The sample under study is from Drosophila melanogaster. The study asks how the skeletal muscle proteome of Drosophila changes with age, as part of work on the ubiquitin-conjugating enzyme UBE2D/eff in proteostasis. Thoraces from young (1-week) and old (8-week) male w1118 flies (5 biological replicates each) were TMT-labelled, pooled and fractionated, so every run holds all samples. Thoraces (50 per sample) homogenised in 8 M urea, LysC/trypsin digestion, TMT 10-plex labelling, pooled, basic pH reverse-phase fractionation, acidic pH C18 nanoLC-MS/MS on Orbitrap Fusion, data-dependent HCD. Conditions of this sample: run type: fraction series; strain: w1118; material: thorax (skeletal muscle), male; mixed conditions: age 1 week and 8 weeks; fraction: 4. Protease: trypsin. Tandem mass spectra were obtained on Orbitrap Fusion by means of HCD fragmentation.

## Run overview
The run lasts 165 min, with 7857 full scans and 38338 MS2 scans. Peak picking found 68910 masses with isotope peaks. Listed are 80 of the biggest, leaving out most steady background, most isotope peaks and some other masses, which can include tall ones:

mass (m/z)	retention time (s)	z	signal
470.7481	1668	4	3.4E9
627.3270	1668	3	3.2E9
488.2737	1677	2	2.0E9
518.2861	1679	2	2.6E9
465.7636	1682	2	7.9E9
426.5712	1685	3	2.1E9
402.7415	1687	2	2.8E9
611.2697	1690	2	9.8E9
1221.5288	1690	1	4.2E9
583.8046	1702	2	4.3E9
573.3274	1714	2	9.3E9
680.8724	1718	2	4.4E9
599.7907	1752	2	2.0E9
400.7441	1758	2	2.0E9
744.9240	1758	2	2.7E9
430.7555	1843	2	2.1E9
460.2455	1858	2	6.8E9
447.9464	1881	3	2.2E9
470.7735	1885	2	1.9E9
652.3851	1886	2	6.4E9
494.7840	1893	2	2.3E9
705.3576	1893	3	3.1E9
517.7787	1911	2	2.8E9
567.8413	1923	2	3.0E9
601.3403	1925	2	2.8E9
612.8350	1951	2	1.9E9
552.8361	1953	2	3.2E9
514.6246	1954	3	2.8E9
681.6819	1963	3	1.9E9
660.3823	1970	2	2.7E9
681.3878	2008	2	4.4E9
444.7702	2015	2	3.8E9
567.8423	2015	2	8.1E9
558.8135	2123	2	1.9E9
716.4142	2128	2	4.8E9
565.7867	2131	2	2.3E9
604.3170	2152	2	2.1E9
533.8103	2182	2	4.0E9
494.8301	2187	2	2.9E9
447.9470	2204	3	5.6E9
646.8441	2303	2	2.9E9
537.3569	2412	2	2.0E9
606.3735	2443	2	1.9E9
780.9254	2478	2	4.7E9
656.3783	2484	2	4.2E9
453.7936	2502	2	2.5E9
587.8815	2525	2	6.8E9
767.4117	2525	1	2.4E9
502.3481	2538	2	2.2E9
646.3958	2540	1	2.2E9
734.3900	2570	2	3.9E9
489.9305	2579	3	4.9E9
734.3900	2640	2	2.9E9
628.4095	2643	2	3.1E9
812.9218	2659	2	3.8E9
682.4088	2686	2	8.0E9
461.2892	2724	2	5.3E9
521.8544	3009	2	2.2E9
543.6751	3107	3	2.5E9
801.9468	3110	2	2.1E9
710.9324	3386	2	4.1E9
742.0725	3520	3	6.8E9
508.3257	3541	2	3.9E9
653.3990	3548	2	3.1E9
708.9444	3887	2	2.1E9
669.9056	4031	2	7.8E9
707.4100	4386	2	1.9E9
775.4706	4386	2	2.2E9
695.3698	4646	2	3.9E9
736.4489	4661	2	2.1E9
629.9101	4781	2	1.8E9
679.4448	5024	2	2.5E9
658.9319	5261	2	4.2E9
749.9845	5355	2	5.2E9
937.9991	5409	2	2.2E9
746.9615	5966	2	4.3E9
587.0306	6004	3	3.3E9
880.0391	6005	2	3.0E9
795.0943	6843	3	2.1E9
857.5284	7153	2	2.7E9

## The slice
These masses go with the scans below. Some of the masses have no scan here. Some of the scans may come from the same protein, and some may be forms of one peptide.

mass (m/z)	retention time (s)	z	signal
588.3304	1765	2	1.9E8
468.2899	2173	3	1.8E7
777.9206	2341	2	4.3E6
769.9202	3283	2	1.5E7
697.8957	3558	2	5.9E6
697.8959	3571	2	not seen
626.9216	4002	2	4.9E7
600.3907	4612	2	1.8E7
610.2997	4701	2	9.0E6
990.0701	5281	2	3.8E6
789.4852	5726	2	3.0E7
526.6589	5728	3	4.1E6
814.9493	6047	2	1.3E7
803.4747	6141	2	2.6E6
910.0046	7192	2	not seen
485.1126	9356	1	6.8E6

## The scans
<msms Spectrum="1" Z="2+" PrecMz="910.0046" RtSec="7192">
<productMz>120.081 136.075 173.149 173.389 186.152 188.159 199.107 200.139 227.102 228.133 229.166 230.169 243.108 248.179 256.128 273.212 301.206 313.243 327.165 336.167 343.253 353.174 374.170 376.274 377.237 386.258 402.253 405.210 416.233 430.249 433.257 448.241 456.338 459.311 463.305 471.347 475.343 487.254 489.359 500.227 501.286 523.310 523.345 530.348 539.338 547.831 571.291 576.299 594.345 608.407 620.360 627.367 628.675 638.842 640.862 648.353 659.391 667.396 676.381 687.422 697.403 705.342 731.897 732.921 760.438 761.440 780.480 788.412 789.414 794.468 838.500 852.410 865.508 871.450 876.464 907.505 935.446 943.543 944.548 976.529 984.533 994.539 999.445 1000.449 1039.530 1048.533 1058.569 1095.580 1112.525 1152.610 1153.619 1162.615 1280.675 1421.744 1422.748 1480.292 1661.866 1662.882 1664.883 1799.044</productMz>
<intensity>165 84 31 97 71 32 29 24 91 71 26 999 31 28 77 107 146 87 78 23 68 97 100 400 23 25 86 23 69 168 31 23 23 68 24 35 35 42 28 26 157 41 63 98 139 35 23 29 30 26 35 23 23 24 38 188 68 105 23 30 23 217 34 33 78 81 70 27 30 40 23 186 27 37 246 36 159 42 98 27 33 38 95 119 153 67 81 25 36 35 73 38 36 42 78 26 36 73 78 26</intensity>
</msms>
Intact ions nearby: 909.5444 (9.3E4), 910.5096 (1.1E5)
Assignment: [+229.1629]-AEAFLDYLQYK[+229.1629]
How sure: high
Next best: none
Protein: CCR4-NOT transcription complex subunit 10 (Not10, Q9V3G6)
Identified fragments: 120.081 -> immonium F, 136.075 -> immonium Y, 230.169 -> intact tag, 273.212 -> a1, 301.206 -> b1, 376.274 -> y1, 402.253 -> a2, 405.210 -> internal YLQ, 430.249 -> b2, 501.286 -> b3, 539.338 -> y2, 620.360 -> a4, 648.353 -> b4, 667.396 -> y3, 761.440 -> b5, 780.480 -> y4, 876.464 -> b6, 943.543 -> y5, 1039.530 -> b7, 1058.569 -> y6, 1152.610 -> b8, 1280.675 -> b9

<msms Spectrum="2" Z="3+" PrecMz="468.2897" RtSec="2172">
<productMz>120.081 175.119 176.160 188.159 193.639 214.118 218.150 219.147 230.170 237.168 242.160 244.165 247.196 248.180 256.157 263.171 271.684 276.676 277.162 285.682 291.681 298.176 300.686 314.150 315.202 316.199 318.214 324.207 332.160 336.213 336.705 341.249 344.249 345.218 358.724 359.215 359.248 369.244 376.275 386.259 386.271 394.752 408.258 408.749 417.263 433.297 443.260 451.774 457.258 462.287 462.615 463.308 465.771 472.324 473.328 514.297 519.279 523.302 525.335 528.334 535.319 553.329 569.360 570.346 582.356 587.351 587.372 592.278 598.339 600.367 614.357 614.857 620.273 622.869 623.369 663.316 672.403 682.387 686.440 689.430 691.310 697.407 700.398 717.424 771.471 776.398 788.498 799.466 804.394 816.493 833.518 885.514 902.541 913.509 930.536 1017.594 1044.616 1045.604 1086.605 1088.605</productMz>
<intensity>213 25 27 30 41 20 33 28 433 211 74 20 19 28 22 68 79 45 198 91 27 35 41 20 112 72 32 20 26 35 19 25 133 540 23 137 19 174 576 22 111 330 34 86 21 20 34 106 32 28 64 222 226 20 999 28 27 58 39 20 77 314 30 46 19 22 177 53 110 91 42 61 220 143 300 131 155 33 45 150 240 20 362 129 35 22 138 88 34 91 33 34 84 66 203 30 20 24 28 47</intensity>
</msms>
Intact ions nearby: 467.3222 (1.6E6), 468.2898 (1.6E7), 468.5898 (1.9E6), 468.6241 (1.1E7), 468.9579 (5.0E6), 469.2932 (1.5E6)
Assignment: [+229.1629]-RPSFVNPK[+229.1629]
How sure: high
Next best: none
Protein: GH25962p (Obp49a, Q7JVM1)
Identified fragments: 120.081 -> immonium F, 193.639 -> b1++, 214.118 -> internal VN, 230.170 -> intact tag, 237.168 -> y2++, 276.676 -> b3-H2O++, 285.682 -> b3++, 314.150 -> internal PSF-H2O, 332.160 -> internal PSF, 359.215 -> b4++, 359.248 -> y1-NH3, 376.275 -> y1, 386.271 -> b1, 408.749 -> b5++, 457.258 -> b6-NH3++, 462.287 -> parent-H2O+++, 462.615 -> parent-NH3+++, 465.771 -> b6++, 473.328 -> y2, 514.297 -> b7++, 553.329 -> b3-NH3, 569.360 -> y3-H2O, 587.372 -> y3, 686.440 -> y4, 689.430 -> a4, 700.398 -> b4-NH3, 717.424 -> b4, 788.498 -> a5, 799.466 -> b5-NH3, 816.493 -> b5, 902.541 -> a6, 913.509 -> b6-NH3, 930.536 -> b6, 1017.594 -> y7

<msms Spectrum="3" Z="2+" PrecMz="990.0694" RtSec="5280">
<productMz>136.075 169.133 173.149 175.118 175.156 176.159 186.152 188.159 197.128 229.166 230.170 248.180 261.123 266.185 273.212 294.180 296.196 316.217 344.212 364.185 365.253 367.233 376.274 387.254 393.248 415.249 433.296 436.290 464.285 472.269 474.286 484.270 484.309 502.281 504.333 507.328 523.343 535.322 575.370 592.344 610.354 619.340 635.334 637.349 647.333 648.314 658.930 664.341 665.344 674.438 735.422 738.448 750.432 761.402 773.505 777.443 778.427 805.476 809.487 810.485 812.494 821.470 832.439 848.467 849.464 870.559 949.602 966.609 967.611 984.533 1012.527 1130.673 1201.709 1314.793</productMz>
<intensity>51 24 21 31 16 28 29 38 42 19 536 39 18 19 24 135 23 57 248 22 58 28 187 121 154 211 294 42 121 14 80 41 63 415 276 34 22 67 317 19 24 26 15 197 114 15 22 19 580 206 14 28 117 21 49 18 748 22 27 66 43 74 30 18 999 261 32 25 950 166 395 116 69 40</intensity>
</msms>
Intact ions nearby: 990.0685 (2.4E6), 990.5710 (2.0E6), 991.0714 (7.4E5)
Assignment: [+229.1629]-NASYLAYPPVVAAGK[+229.1629]
How sure: high
Next best: none
Protein: GH19483p (Dmel\CG9581, Q9W5W7)
Identified fragments: 136.075 -> immonium Y, 169.133 -> internal PV-CO, 197.128 -> internal PV, 230.170 -> intact tag, 261.123 -> internal YP, 294.180 -> internal PPV, 296.196 -> internal PVV, 316.217 -> a1, 344.212 -> b1, 364.185 -> internal SYL, 367.233 -> internal PVVA, 376.274 -> y1, 387.254 -> a2, 393.248 -> internal PPVV, 415.249 -> b2, 433.296 -> y2, 464.285 -> internal PPVVA, 474.286 -> a3, 484.270 -> b3-H2O, 484.309 -> y8++, 502.281 -> b3, 504.333 -> y3, 535.322 -> internal PPVVAA, 575.370 -> y4, 637.349 -> a4, 647.333 -> b4-H2O, 648.314 -> b4-NH3, 665.344 -> b4, 674.438 -> y5, 750.432 -> a5, 761.402 -> b5-NH3, 773.505 -> y6, 778.427 -> b5, 821.470 -> a6, 832.439 -> b6-NH3, 849.464 -> b6, 870.559 -> y7, 967.611 -> y8, 984.533 -> a7, 1012.527 -> b7, 1130.673 -> y9, 1201.709 -> y10, 1314.793 -> y11

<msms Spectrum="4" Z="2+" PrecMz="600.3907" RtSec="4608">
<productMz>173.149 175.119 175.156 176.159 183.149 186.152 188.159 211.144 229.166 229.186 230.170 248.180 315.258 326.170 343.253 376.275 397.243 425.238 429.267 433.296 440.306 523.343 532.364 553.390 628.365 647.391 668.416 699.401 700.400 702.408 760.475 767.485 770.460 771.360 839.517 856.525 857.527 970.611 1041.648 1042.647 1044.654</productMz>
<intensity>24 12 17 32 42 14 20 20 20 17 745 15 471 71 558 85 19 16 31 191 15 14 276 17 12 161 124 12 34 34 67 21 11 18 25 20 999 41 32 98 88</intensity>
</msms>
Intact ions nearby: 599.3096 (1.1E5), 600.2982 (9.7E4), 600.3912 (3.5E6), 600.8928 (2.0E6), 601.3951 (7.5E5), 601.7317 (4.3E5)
Assignment: [+229.1629]-IPLDVGK[+229.1629]
How sure: high
Next best: none
Protein: Multiprotein bridging factor 1, isoform E (mbf1, M9PFR6)
Identified fragments: 183.149 -> internal PL-CO, 211.144 -> internal PL, 230.170 -> intact tag, 315.258 -> a1, 326.170 -> internal PLD, 343.253 -> b1, 376.275 -> y1, 425.238 -> internal PLDV, 429.267 -> y6++, 433.296 -> y2, 440.306 -> b2, 532.364 -> y3, 553.390 -> b3, 647.391 -> y4, 668.416 -> b4, 760.475 -> y5, 767.485 -> b5, 839.517 -> y6-H2O, 857.527 -> y6

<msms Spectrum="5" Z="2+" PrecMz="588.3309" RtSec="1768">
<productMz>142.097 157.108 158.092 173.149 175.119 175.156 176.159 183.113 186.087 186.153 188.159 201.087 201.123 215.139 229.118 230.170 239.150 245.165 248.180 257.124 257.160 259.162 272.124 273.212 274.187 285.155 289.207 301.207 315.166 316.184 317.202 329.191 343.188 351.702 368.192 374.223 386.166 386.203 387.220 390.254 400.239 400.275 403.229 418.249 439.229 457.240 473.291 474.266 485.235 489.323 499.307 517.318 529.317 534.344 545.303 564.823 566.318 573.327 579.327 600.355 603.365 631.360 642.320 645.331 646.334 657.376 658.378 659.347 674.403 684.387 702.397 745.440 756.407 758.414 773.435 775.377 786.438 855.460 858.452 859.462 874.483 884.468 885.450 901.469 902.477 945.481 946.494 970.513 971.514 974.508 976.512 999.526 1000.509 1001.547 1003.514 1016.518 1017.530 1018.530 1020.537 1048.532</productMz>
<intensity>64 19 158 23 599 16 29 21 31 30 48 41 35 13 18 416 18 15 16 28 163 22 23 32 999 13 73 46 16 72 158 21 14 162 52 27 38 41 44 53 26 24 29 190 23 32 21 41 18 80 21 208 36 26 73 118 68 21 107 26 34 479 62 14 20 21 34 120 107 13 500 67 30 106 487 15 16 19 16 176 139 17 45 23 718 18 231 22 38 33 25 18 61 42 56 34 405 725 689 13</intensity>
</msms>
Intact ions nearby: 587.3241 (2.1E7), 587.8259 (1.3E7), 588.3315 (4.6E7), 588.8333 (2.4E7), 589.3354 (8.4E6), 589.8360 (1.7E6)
Assignment: [+229.1629]-STVNAAEVR
How sure: high
Next best: none
Protein: GH19483p (Dmel\CG9581, Q9W5W7)
Identified fragments: 157.108 -> y1-H2O, 158.092 -> y1-NH3, 175.119 -> y1, 183.113 -> internal TV-H2O, 186.087 -> internal NA, 201.087 -> internal AE, 201.123 -> internal TV, 229.118 -> internal EV, 230.170 -> intact tag, 257.124 -> internal NAA, 257.160 -> y2-NH3, 272.124 -> internal AAE, 274.187 -> y2, 285.155 -> internal VNA, 289.207 -> a1, 315.166 -> internal TVN, 317.202 -> b1, 386.166 -> internal NAAE, 386.203 -> y3-NH3, 390.254 -> a2, 400.239 -> b2-H2O, 403.229 -> y3, 418.249 -> b2, 457.240 -> y4-NH3, 474.266 -> y4, 489.323 -> a3, 499.307 -> b3-H2O, 517.318 -> b3, 545.303 -> y5, 579.327 -> parent-H2O++, 603.365 -> a4, 631.360 -> b4, 642.320 -> y6-NH3, 659.347 -> y6, 674.403 -> a5, 684.387 -> b5-H2O, 702.397 -> b5, 745.440 -> a6, 756.407 -> b6-NH3, 758.414 -> y7, 773.435 -> b6, 859.462 -> y8, 874.483 -> a7, 884.468 -> b7-H2O, 885.450 -> b7-NH3, 902.477 -> b7, 1001.547 -> b8

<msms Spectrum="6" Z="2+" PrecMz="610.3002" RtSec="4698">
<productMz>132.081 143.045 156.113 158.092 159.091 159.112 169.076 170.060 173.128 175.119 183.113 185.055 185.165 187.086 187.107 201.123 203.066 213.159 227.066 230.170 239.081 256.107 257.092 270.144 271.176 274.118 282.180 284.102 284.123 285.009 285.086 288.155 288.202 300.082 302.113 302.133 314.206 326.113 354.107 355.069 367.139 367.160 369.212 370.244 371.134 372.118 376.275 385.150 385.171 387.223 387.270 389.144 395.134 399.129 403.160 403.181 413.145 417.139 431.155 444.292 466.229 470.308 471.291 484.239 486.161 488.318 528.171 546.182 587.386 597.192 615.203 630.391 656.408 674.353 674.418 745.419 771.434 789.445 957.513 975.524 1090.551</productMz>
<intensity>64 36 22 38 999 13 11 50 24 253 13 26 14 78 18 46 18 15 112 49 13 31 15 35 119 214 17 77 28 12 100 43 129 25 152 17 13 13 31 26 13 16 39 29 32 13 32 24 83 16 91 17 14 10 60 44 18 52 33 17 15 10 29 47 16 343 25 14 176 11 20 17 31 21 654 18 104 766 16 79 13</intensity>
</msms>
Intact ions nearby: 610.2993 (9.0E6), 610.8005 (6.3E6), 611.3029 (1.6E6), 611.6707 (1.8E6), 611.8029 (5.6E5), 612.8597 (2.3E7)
Assignment: [+42.0106]-SDWDSVTVLR
How sure: high
Next best: none
Protein: Multiprotein bridging factor 1, isoform E (mbf1, M9PFR6)
Identified fragments: 158.092 -> y1-NH3, 159.091 -> immonium W, 159.112 -> internal SV-CO, 173.128 -> internal VT-CO, 175.119 -> y1, 183.113 -> internal VT-H2O, 185.055 -> internal DS-H2O, 185.165 -> internal VL-CO, 187.107 -> internal SV, 201.123 -> internal VT, 203.066 -> internal DS, 213.159 -> internal VL, 227.066 -> b2-H2O, 270.144 -> internal SVT-H2O, 271.176 -> y2-NH3, 274.118 -> internal DW-CO, 284.123 -> internal DSV-H2O, 288.155 -> internal SVT, 288.202 -> y2, 302.113 -> internal DW, 302.133 -> internal DSV, 314.206 -> internal TVL, 370.244 -> y3-NH3, 371.134 -> internal WDS-H2O, 387.223 -> internal SVTV, 387.270 -> y3, 389.144 -> internal WDS, 403.160 -> a3, 403.181 -> internal DSVT, 413.145 -> b3-H2O, 417.139 -> internal DWD, 431.155 -> b3, 470.308 -> y4-H2O, 471.291 -> y4-NH3, 488.318 -> y4, 528.171 -> b4-H2O, 546.182 -> b4, 587.386 -> y5, 615.203 -> b5-H2O, 656.408 -> y6-H2O, 674.418 -> y6, 771.434 -> y7-H2O, 789.445 -> y7, 957.513 -> y8-H2O, 975.524 -> y8, 1090.551 -> y9

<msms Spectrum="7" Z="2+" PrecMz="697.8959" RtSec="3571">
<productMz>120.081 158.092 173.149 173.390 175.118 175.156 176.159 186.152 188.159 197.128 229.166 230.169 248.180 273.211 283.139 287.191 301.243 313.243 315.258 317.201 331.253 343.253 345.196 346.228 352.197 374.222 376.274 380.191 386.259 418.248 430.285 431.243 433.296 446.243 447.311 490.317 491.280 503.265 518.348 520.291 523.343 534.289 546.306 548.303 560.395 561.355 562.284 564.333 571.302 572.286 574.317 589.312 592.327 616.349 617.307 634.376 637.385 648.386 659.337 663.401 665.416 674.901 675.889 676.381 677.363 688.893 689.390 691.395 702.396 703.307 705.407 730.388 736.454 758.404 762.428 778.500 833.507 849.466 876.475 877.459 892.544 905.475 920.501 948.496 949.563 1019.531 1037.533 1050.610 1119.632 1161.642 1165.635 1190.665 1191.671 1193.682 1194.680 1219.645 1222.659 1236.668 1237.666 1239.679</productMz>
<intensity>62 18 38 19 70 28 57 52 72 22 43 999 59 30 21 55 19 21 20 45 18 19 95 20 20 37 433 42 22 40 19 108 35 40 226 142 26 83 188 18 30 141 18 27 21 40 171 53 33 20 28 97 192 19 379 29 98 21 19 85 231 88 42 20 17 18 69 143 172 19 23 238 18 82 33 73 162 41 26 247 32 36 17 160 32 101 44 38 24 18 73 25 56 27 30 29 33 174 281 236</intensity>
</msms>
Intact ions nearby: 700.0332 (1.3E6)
Assignment: [+229.1629]-GSGMPVFNK[+229.1629]
How sure: high
Next best: none
Protein: DnaJ homolog, isoform C (DnaJ-H, M9PD23)
Identified fragments: 120.081 -> immonium F, 230.169 -> intact tag, 287.191 -> b1, 346.228 -> a2, 374.222 -> b2, 376.274 -> y1, 431.243 -> b3, 490.317 -> y2, 534.289 -> a4, 562.284 -> b4, 637.385 -> y3, 659.337 -> b5, 688.893 -> parent-H2O++, 736.454 -> y4, 758.404 -> b6, 833.507 -> y5, 905.475 -> b7

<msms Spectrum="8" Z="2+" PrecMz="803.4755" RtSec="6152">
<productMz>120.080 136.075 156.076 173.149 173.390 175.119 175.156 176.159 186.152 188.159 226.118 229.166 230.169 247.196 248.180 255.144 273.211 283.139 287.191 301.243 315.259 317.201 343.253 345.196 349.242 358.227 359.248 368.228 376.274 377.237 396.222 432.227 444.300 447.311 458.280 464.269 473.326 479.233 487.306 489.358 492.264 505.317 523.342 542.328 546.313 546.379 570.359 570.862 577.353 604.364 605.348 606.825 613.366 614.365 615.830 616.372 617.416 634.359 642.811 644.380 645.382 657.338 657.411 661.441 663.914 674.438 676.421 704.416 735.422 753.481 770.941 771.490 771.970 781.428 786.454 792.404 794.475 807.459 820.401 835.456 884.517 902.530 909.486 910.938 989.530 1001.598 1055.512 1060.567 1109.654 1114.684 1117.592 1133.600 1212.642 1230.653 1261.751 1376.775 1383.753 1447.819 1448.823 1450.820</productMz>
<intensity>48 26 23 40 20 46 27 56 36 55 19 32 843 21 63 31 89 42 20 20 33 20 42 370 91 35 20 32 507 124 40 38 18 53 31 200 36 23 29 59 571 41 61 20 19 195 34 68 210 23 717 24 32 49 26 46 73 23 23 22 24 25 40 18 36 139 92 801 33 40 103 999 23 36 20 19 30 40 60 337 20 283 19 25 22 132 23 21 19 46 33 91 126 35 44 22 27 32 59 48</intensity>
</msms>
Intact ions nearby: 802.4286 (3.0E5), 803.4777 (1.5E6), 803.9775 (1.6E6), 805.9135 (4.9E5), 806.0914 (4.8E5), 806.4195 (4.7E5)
Assignment: [+229.1629]-DFIVMPGAGIK[+229.1629]
How sure: high
Next best: none
Protein: Copper homeostasis protein cutC homolog (CG6136, Q9VF71)
Identified fragments: 120.080 -> immonium F, 226.118 -> internal PGA, 230.169 -> intact tag, 283.139 -> internal PGAG, 317.201 -> a1, 345.196 -> b1, 359.248 -> y1-NH3, 376.274 -> y1, 396.222 -> internal PGAGI, 464.269 -> a2, 489.358 -> y2, 492.264 -> b2, 546.379 -> y3, 577.353 -> a3, 605.348 -> b3, 617.416 -> y4, 657.411 -> y5-NH3, 674.438 -> y5, 676.421 -> a4, 704.416 -> b4, 771.490 -> y6, 794.475 -> parent-H2O++, 807.459 -> a5, 835.456 -> b5, 902.530 -> y7, 989.530 -> b7, 1001.598 -> y8, 1060.567 -> b8, 1114.684 -> y9, 1117.592 -> b9, 1261.751 -> y10

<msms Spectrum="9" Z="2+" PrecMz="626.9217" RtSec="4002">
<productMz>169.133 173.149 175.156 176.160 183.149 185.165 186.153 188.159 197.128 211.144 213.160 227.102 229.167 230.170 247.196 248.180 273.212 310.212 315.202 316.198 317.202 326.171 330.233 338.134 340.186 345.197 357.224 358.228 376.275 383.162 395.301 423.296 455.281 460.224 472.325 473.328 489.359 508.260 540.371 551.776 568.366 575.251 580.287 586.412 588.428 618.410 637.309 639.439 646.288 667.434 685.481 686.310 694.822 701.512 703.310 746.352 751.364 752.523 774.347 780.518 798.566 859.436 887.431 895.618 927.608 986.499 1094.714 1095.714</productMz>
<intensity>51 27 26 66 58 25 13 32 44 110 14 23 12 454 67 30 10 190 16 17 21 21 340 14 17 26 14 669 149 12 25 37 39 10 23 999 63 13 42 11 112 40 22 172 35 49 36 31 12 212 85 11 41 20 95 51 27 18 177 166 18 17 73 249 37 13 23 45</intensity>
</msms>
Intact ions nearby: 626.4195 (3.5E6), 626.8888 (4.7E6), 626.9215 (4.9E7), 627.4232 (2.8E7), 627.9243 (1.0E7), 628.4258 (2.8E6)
Assignment: [+229.1629]-QPIVIPK[+229.1629]
How sure: low
Next best: [+229.1629]-QPIVLPK[+229.1629] (low)
The I/L forms fit the peaks equally well.
Protein: DnaJ homolog, isoform C (DnaJ-H, M9PD23)
Identified fragments under the best match: 183.149 -> internal PI-CO, 185.165 -> internal IV-CO, 211.144 -> internal PI, 213.160 -> internal IV, 230.170 -> intact tag, 310.212 -> internal PIV, 330.233 -> a1, 358.228 -> b1, 376.275 -> y1, 423.296 -> internal PIVI, 455.281 -> b2, 473.328 -> y2, 540.371 -> a3, 568.366 -> b3, 586.412 -> y3, 618.410 -> parent-NH3++, 639.439 -> a4, 667.434 -> b4, 685.481 -> y4, 752.523 -> a5, 780.518 -> b5, 798.566 -> y5, 895.618 -> y6

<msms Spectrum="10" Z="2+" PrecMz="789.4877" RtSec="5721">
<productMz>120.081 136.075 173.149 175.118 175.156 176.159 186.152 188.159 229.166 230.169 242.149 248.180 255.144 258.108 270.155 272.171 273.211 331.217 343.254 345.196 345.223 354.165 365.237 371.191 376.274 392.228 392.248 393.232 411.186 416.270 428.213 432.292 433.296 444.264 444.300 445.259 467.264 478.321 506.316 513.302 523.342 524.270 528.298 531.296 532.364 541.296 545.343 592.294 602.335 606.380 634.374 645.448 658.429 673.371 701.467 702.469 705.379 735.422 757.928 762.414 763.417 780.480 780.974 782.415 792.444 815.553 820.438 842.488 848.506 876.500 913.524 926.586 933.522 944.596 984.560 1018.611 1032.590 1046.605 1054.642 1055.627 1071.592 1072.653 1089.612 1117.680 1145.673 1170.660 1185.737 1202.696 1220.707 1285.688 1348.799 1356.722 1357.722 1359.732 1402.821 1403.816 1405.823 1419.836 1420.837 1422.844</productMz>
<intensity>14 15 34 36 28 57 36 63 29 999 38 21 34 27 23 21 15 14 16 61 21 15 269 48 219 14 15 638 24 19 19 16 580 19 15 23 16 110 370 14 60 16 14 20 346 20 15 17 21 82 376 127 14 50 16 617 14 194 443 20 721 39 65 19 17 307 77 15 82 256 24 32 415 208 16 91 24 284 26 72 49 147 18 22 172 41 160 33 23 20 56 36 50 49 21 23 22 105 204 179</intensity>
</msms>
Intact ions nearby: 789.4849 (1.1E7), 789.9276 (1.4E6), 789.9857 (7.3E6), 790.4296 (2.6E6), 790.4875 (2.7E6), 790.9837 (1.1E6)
Assignment: [+229.1629]-YLQEIGLVGK[+229.1629]
How sure: high
Next best: none
Protein: GH19483p (Dmel\CG9581, Q9W5W7)
Identified fragments: 136.075 -> immonium Y, 230.169 -> intact tag, 242.149 -> internal LQ, 258.108 -> internal QE, 365.237 -> a1, 371.191 -> internal LQE, 376.274 -> y1, 393.232 -> b1, 416.270 -> y2-NH3, 428.213 -> internal QEIG, 433.296 -> y2, 478.321 -> a2, 506.316 -> b2, 532.364 -> y3, 606.380 -> a3, 634.374 -> b3, 645.448 -> y4, 702.469 -> y5, 735.422 -> a4, 763.417 -> b4, 780.480 -> parent-H2O++, 780.974 -> parent-NH3++, 815.553 -> y6, 848.506 -> a5, 876.500 -> b5, 926.586 -> y7-H2O, 933.522 -> b6, 944.596 -> y7, 1018.611 -> a7, 1046.605 -> b7, 1054.642 -> y8-H2O, 1055.627 -> y8-NH3, 1072.653 -> y8, 1117.680 -> a8, 1145.673 -> b8, 1185.737 -> y9, 1202.696 -> b9

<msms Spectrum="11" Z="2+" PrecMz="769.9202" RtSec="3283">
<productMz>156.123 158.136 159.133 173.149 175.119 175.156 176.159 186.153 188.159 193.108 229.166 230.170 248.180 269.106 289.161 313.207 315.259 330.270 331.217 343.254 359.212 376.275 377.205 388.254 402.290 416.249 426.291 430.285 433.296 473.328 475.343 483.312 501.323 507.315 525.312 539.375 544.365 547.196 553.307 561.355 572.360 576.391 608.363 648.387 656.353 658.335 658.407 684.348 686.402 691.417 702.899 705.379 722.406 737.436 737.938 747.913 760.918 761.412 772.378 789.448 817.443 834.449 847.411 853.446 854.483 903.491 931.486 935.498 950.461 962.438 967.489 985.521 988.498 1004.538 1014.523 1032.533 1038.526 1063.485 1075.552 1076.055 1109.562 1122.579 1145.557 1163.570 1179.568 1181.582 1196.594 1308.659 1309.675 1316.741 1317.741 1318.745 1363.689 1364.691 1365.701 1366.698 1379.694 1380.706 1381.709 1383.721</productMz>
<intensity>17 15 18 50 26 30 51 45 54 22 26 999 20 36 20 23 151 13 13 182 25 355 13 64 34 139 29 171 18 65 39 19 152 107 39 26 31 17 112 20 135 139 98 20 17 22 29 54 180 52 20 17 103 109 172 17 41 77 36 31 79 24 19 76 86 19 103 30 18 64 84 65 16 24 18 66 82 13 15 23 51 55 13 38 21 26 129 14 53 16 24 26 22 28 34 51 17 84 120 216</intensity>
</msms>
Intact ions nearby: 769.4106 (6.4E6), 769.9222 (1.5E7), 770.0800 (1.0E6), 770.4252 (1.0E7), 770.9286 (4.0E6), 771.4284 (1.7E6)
Assignment: [+229.1629]-LSAANMNTMK[+229.1629]
How sure: high
Next best: none
Protein: BcDNA.GH02220 (OXA1L, Q9Y171)
Identified fragments: 230.170 -> intact tag, 315.259 -> a1, 343.254 -> b1, 376.275 -> y1, 402.290 -> a2, 430.285 -> b2, 473.328 -> a3, 483.312 -> b3-H2O, 501.323 -> b3, 507.315 -> y2, 544.365 -> a4, 572.360 -> b4, 608.363 -> y3, 658.407 -> a5, 686.402 -> b5, 705.379 -> y4-NH3, 722.406 -> y4, 760.918 -> parent-H2O++, 761.412 -> parent-NH3++, 789.448 -> a6, 817.443 -> b6, 853.446 -> y5, 903.491 -> a7, 931.486 -> b7, 950.461 -> y6-NH3, 967.489 -> y6, 1004.538 -> a8, 1014.523 -> b8-H2O, 1032.533 -> b8, 1038.526 -> y7, 1109.562 -> y8, 1145.557 -> b9-H2O, 1163.570 -> b9, 1179.568 -> y9-NH3, 1196.594 -> y9
Apparently also in the isolation window: [+229.1629]-WHMYDTVK[+229.1629] (2+), giving 475.343 -> y2, 553.307 -> b2, 576.391 -> y3, 684.348 -> b3, 691.417 -> y4, 847.411 -> b4, 854.483 -> y5, 962.438 -> b5, 985.521 -> y6, 1063.485 -> b6, 1122.579 -> y7

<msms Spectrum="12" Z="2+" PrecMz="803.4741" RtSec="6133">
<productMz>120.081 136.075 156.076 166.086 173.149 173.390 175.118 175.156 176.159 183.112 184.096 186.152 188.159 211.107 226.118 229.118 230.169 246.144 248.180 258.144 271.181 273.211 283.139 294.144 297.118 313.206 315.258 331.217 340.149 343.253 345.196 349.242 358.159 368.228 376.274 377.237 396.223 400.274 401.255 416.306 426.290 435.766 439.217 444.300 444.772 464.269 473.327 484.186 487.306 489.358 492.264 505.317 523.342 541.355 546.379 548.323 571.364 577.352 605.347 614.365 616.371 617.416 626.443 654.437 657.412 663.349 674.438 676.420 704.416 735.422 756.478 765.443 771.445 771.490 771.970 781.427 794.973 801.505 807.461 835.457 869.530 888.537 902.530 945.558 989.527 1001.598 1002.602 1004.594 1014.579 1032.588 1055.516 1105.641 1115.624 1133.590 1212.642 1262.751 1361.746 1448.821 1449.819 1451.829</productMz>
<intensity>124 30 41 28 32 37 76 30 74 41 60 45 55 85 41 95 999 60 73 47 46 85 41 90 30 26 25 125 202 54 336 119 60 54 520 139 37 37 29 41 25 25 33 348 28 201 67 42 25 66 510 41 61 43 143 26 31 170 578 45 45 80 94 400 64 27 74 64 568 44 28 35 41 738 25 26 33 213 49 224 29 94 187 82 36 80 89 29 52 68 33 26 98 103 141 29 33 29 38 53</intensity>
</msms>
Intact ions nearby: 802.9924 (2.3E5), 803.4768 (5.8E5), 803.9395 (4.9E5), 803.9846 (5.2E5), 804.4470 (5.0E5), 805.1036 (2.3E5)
Same precursor as scan 8 and at about the same time. Shared peaks include scan 8's y1, y2, y3, y4, y5, y6, y7 and y8.
Assignment: [+229.1629]-DFIVMPGAGIK[+229.1629]
How sure: high
Next best: none
Protein: Copper homeostasis protein cutC homolog (CG6136, Q9VF71)
Identified fragments: 120.081 -> immonium F, 226.118 -> internal PGA, 230.169 -> intact tag, 283.139 -> internal PGAG, 345.196 -> b1, 376.274 -> y1, 396.223 -> internal PGAGI, 464.269 -> a2, 489.358 -> y2, 492.264 -> b2, 546.379 -> y3, 577.352 -> a3, 605.347 -> b3, 617.416 -> y4, 657.412 -> y5-NH3, 674.438 -> y5, 676.420 -> a4, 704.416 -> b4, 771.490 -> y6, 807.461 -> a5, 835.457 -> b5, 902.530 -> y7, 989.527 -> b7, 1001.598 -> y8, 1002.602 -> y8 isotope

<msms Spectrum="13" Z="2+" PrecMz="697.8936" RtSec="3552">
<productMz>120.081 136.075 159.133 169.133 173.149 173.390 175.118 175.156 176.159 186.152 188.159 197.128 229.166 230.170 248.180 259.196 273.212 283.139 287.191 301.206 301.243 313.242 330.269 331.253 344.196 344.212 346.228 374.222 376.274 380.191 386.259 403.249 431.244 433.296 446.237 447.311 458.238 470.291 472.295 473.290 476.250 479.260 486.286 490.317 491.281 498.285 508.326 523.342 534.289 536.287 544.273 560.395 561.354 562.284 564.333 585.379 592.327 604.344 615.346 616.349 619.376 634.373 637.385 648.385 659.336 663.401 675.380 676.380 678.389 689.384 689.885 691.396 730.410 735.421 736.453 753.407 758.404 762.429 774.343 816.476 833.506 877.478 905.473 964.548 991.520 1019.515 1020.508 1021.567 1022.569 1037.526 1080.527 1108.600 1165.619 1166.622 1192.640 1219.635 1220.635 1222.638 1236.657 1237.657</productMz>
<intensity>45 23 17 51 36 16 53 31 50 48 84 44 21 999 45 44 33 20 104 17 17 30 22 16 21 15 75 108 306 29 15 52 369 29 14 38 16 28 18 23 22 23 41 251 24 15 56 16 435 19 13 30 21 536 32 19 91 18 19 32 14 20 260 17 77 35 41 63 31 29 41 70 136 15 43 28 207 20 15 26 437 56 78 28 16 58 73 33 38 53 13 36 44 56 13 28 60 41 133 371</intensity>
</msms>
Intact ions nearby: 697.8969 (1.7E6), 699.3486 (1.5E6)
Same precursor as scan 7 and at about the same time. Recurring here: scan 7's b5, b6, b7, y1, y2, y3, y4 and y5.
Assignment: [+229.1629]-GSGMPVFNK[+229.1629]
How sure: high
Next best: none
Protein: DnaJ homolog, isoform C (DnaJ-H, M9PD23)
Identified fragments: 120.081 -> immonium F, 169.133 -> internal PV-CO, 197.128 -> internal PV, 230.170 -> intact tag, 259.196 -> a1, 287.191 -> b1, 344.196 -> internal PVF, 346.228 -> a2, 374.222 -> b2, 376.274 -> y1, 403.249 -> a3, 431.244 -> b3, 458.238 -> internal PVFN, 473.290 -> y2-NH3, 490.317 -> y2, 534.289 -> a4, 544.273 -> b4-H2O, 562.284 -> b4, 619.376 -> y3-H2O, 637.385 -> y3, 659.336 -> b5, 689.384 -> parent-NH3++, 689.885 -> parent-NH3++ isotope, 730.410 -> a6, 736.453 -> y4, 758.404 -> b6, 816.476 -> y5-NH3, 833.506 -> y5, 877.478 -> a7, 905.473 -> b7, 964.548 -> y6, 991.520 -> a8, 1019.515 -> b8, 1021.567 -> y7, 1022.569 -> y7 isotope, 1108.600 -> y8

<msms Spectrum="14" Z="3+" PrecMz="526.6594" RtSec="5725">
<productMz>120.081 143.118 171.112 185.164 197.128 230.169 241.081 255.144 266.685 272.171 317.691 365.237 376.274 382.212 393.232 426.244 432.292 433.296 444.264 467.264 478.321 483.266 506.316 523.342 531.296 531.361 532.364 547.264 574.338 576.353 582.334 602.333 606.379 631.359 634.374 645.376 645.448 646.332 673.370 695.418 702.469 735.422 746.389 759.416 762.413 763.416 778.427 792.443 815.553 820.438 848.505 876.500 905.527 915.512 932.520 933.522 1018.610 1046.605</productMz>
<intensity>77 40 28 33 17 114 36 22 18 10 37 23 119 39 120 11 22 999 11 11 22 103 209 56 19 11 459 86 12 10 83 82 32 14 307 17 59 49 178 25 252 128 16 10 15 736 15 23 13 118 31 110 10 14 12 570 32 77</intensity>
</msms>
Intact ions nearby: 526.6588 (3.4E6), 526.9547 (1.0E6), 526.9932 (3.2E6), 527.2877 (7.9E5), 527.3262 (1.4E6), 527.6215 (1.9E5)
The same neutral mass as scan 10, in a different charge state and at about the same time. Recurring here: that scan's b6, b7, y1, y2, y3, y4, y5 and y6.
Assignment: [+229.1629]-YLQEIGLVGK[+229.1629]
How sure: high
Next best: none
Protein: GH19483p (Dmel\CG9581, Q9W5W7)
Identified fragments: 143.118 -> internal IG-CO, 171.112 -> internal IG, 230.169 -> intact tag, 266.685 -> y3++, 365.237 -> a1, 376.274 -> y1, 393.232 -> b1, 433.296 -> y2, 478.321 -> a2, 506.316 -> b2, 532.364 -> y3, 606.379 -> a3, 634.374 -> b3, 645.448 -> y4, 702.469 -> y5, 735.422 -> a4, 746.389 -> b4-NH3, 763.416 -> b4, 815.553 -> y6, 848.505 -> a5, 876.500 -> b5, 905.527 -> a6, 915.512 -> b6-H2O, 933.522 -> b6, 1018.610 -> a7, 1046.605 -> b7

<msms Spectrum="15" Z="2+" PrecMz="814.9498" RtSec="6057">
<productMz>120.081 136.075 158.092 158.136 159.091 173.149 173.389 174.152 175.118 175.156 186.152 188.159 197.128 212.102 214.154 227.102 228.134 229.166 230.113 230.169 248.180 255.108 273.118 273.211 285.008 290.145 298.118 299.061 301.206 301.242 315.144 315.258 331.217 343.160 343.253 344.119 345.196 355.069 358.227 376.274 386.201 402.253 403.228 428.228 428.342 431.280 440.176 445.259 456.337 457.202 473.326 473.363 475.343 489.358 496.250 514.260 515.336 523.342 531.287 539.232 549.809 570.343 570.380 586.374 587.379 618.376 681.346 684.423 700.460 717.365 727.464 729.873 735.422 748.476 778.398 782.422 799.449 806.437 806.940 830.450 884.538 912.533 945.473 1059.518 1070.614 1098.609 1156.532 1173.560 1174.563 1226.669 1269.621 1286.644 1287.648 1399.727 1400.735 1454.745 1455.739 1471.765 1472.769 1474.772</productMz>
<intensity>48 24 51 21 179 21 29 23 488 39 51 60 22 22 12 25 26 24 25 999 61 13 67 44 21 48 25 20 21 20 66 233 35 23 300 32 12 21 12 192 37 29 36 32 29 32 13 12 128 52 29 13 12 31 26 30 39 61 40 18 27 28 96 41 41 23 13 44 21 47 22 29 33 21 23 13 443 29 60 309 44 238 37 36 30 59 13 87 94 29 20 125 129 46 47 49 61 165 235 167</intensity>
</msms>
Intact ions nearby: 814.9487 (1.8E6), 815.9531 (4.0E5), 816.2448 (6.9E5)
Assignment: [+229.1629]-LLNNDLWQLDR
How sure: high
Next best: none
Protein: Crystallin, isoform A (Crys, Q9VKE2)
Identified fragments: 158.092 -> y1-NH3, 159.091 -> immonium W, 175.118 -> y1, 228.134 -> internal LN, 230.169 -> intact tag, 273.118 -> y2-NH3, 290.145 -> y2, 315.144 -> internal WQ, 315.258 -> a1, 343.160 -> internal NDL, 343.253 -> b1, 344.119 -> internal NND, 386.201 -> y3-NH3, 403.228 -> y3, 428.228 -> internal LWQ, 428.342 -> a2, 456.337 -> b2, 457.202 -> internal LNND, 514.260 -> y4-NH3, 531.287 -> y4, 570.380 -> b3, 684.423 -> b4, 717.365 -> y5, 782.422 -> b5-NH3, 799.449 -> b5, 806.437 -> parent-NH3++, 830.450 -> y6, 884.538 -> a6, 912.533 -> b6, 945.473 -> y7, 1059.518 -> y8, 1070.614 -> a7, 1098.609 -> b7, 1156.532 -> y9-NH3, 1173.560 -> y9, 1174.563 -> y9 isotope, 1226.669 -> b8, 1269.621 -> y10-NH3, 1286.644 -> y10, 1287.648 -> y10 isotope

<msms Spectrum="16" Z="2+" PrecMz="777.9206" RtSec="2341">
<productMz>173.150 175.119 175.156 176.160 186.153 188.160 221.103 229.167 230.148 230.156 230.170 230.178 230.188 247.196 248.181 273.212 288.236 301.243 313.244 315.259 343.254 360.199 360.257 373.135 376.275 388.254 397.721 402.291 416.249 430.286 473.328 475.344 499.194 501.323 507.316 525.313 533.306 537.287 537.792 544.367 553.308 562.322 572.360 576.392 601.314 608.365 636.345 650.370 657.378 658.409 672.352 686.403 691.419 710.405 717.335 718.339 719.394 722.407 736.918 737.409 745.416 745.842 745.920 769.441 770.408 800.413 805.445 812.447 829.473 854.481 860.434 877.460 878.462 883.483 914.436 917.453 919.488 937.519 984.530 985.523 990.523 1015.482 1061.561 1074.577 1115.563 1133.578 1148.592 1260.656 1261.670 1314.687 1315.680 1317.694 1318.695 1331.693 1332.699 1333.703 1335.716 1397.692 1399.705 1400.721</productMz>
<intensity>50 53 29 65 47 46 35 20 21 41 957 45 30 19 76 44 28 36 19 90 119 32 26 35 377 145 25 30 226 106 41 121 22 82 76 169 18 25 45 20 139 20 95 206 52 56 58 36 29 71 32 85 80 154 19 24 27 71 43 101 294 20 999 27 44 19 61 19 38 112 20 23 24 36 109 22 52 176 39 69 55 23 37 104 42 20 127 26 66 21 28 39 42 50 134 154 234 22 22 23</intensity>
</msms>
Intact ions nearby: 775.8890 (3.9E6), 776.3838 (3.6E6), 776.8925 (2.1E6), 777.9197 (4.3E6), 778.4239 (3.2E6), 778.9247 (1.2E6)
Relative to scan 11, the neutral mass is about 16.00 Da heavier. The peaks in common include that scan's b2, b3, b4, b5, y1, y2, y3 and y4.
Assignment: [+229.1629]-LSAANM[+15.9949]NTMK[+229.1629]
How sure: fairly high
Next best: none
Protein: BcDNA.GH02220 (OXA1L, Q9Y171)
Identified fragments: 230.170 -> intact tag, 315.259 -> a1, 343.254 -> b1, 376.275 -> y1, 402.291 -> a2, 430.286 -> b2, 473.328 -> a3, 501.323 -> b3, 507.316 -> y2, 544.367 -> a4, 572.360 -> b4, 608.365 -> y3, 658.409 -> a5, 686.403 -> b5, 722.407 -> y4, 745.920 -> parent-CH4SO++, 769.441 -> b6-CH4SO, 805.445 -> y5-CH4SO, 883.483 -> b7-CH4SO, 919.488 -> y6-CH4SO, 984.530 -> b8-CH4SO, 990.523 -> y7-CH4SO, 1061.561 -> y8-CH4SO, 1115.563 -> b9-CH4SO, 1148.592 -> y9-CH4SO

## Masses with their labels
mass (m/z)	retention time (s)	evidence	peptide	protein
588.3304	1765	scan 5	[+229.1629]-STVNAAEVR	GH19483p (Q9W5W7)
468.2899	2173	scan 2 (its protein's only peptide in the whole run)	[+229.1629]-RPSFVNPK[+229.1629]	Obp49a (rests on one peptide)
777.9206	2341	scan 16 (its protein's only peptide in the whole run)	[+229.1629]-LSAANM[+15.9949]NTMK[+229.1629]	OXA1L (rests on one peptide)
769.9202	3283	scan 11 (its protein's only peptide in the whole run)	[+229.1629]-LSAANMNTMK[+229.1629]	OXA1L (rests on one peptide)
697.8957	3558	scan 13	[+229.1629]-GSGMPVFNK[+229.1629]	DnaJ-H
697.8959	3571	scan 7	[+229.1629]-GSGMPVFNK[+229.1629]	DnaJ-H
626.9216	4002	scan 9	[+229.1629]-QPIVIPK[+229.1629] (I or L uncertain)	DnaJ-H
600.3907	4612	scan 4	[+229.1629]-IPLDVGK[+229.1629]	mbf1
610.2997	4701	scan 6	[+42.0106]-SDWDSVTVLR	mbf1
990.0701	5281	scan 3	[+229.1629]-NASYLAYPPVVAAGK[+229.1629]	GH19483p (Q9W5W7)
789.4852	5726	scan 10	[+229.1629]-YLQEIGLVGK[+229.1629]	GH19483p (Q9W5W7)
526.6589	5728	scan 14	[+229.1629]-YLQEIGLVGK[+229.1629]	GH19483p (Q9W5W7)
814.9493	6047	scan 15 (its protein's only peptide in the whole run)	[+229.1629]-LLNNDLWQLDR	Crys (rests on one peptide)
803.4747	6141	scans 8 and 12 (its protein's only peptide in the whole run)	[+229.1629]-DFIVMPGAGIK[+229.1629]	CG6136 (rests on one peptide)
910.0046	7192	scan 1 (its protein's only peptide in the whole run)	[+229.1629]-AEAFLDYLQYK[+229.1629]	Not10 (rests on one peptide)
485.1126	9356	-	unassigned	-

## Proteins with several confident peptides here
- Scans 3, 5, 10 and 14: 3 peptides of GH19483p (Dmel\CG9581, Q9W5W7). These scans cover residues 46-54, 316-330 and 419-428 of its 545 residues.
- Scans 4 and 6: 2 peptides of Multiprotein bridging factor 1, isoform E (mbf1, M9PFR6). These scans cover residues 2-11 and 71-77 of its 188 residues.
- Scans 7, 9 and 13: 2 peptides of DnaJ homolog, isoform C (DnaJ-H, M9PD23). These scans cover residues 303-311 and 348-354 of its 440 residues.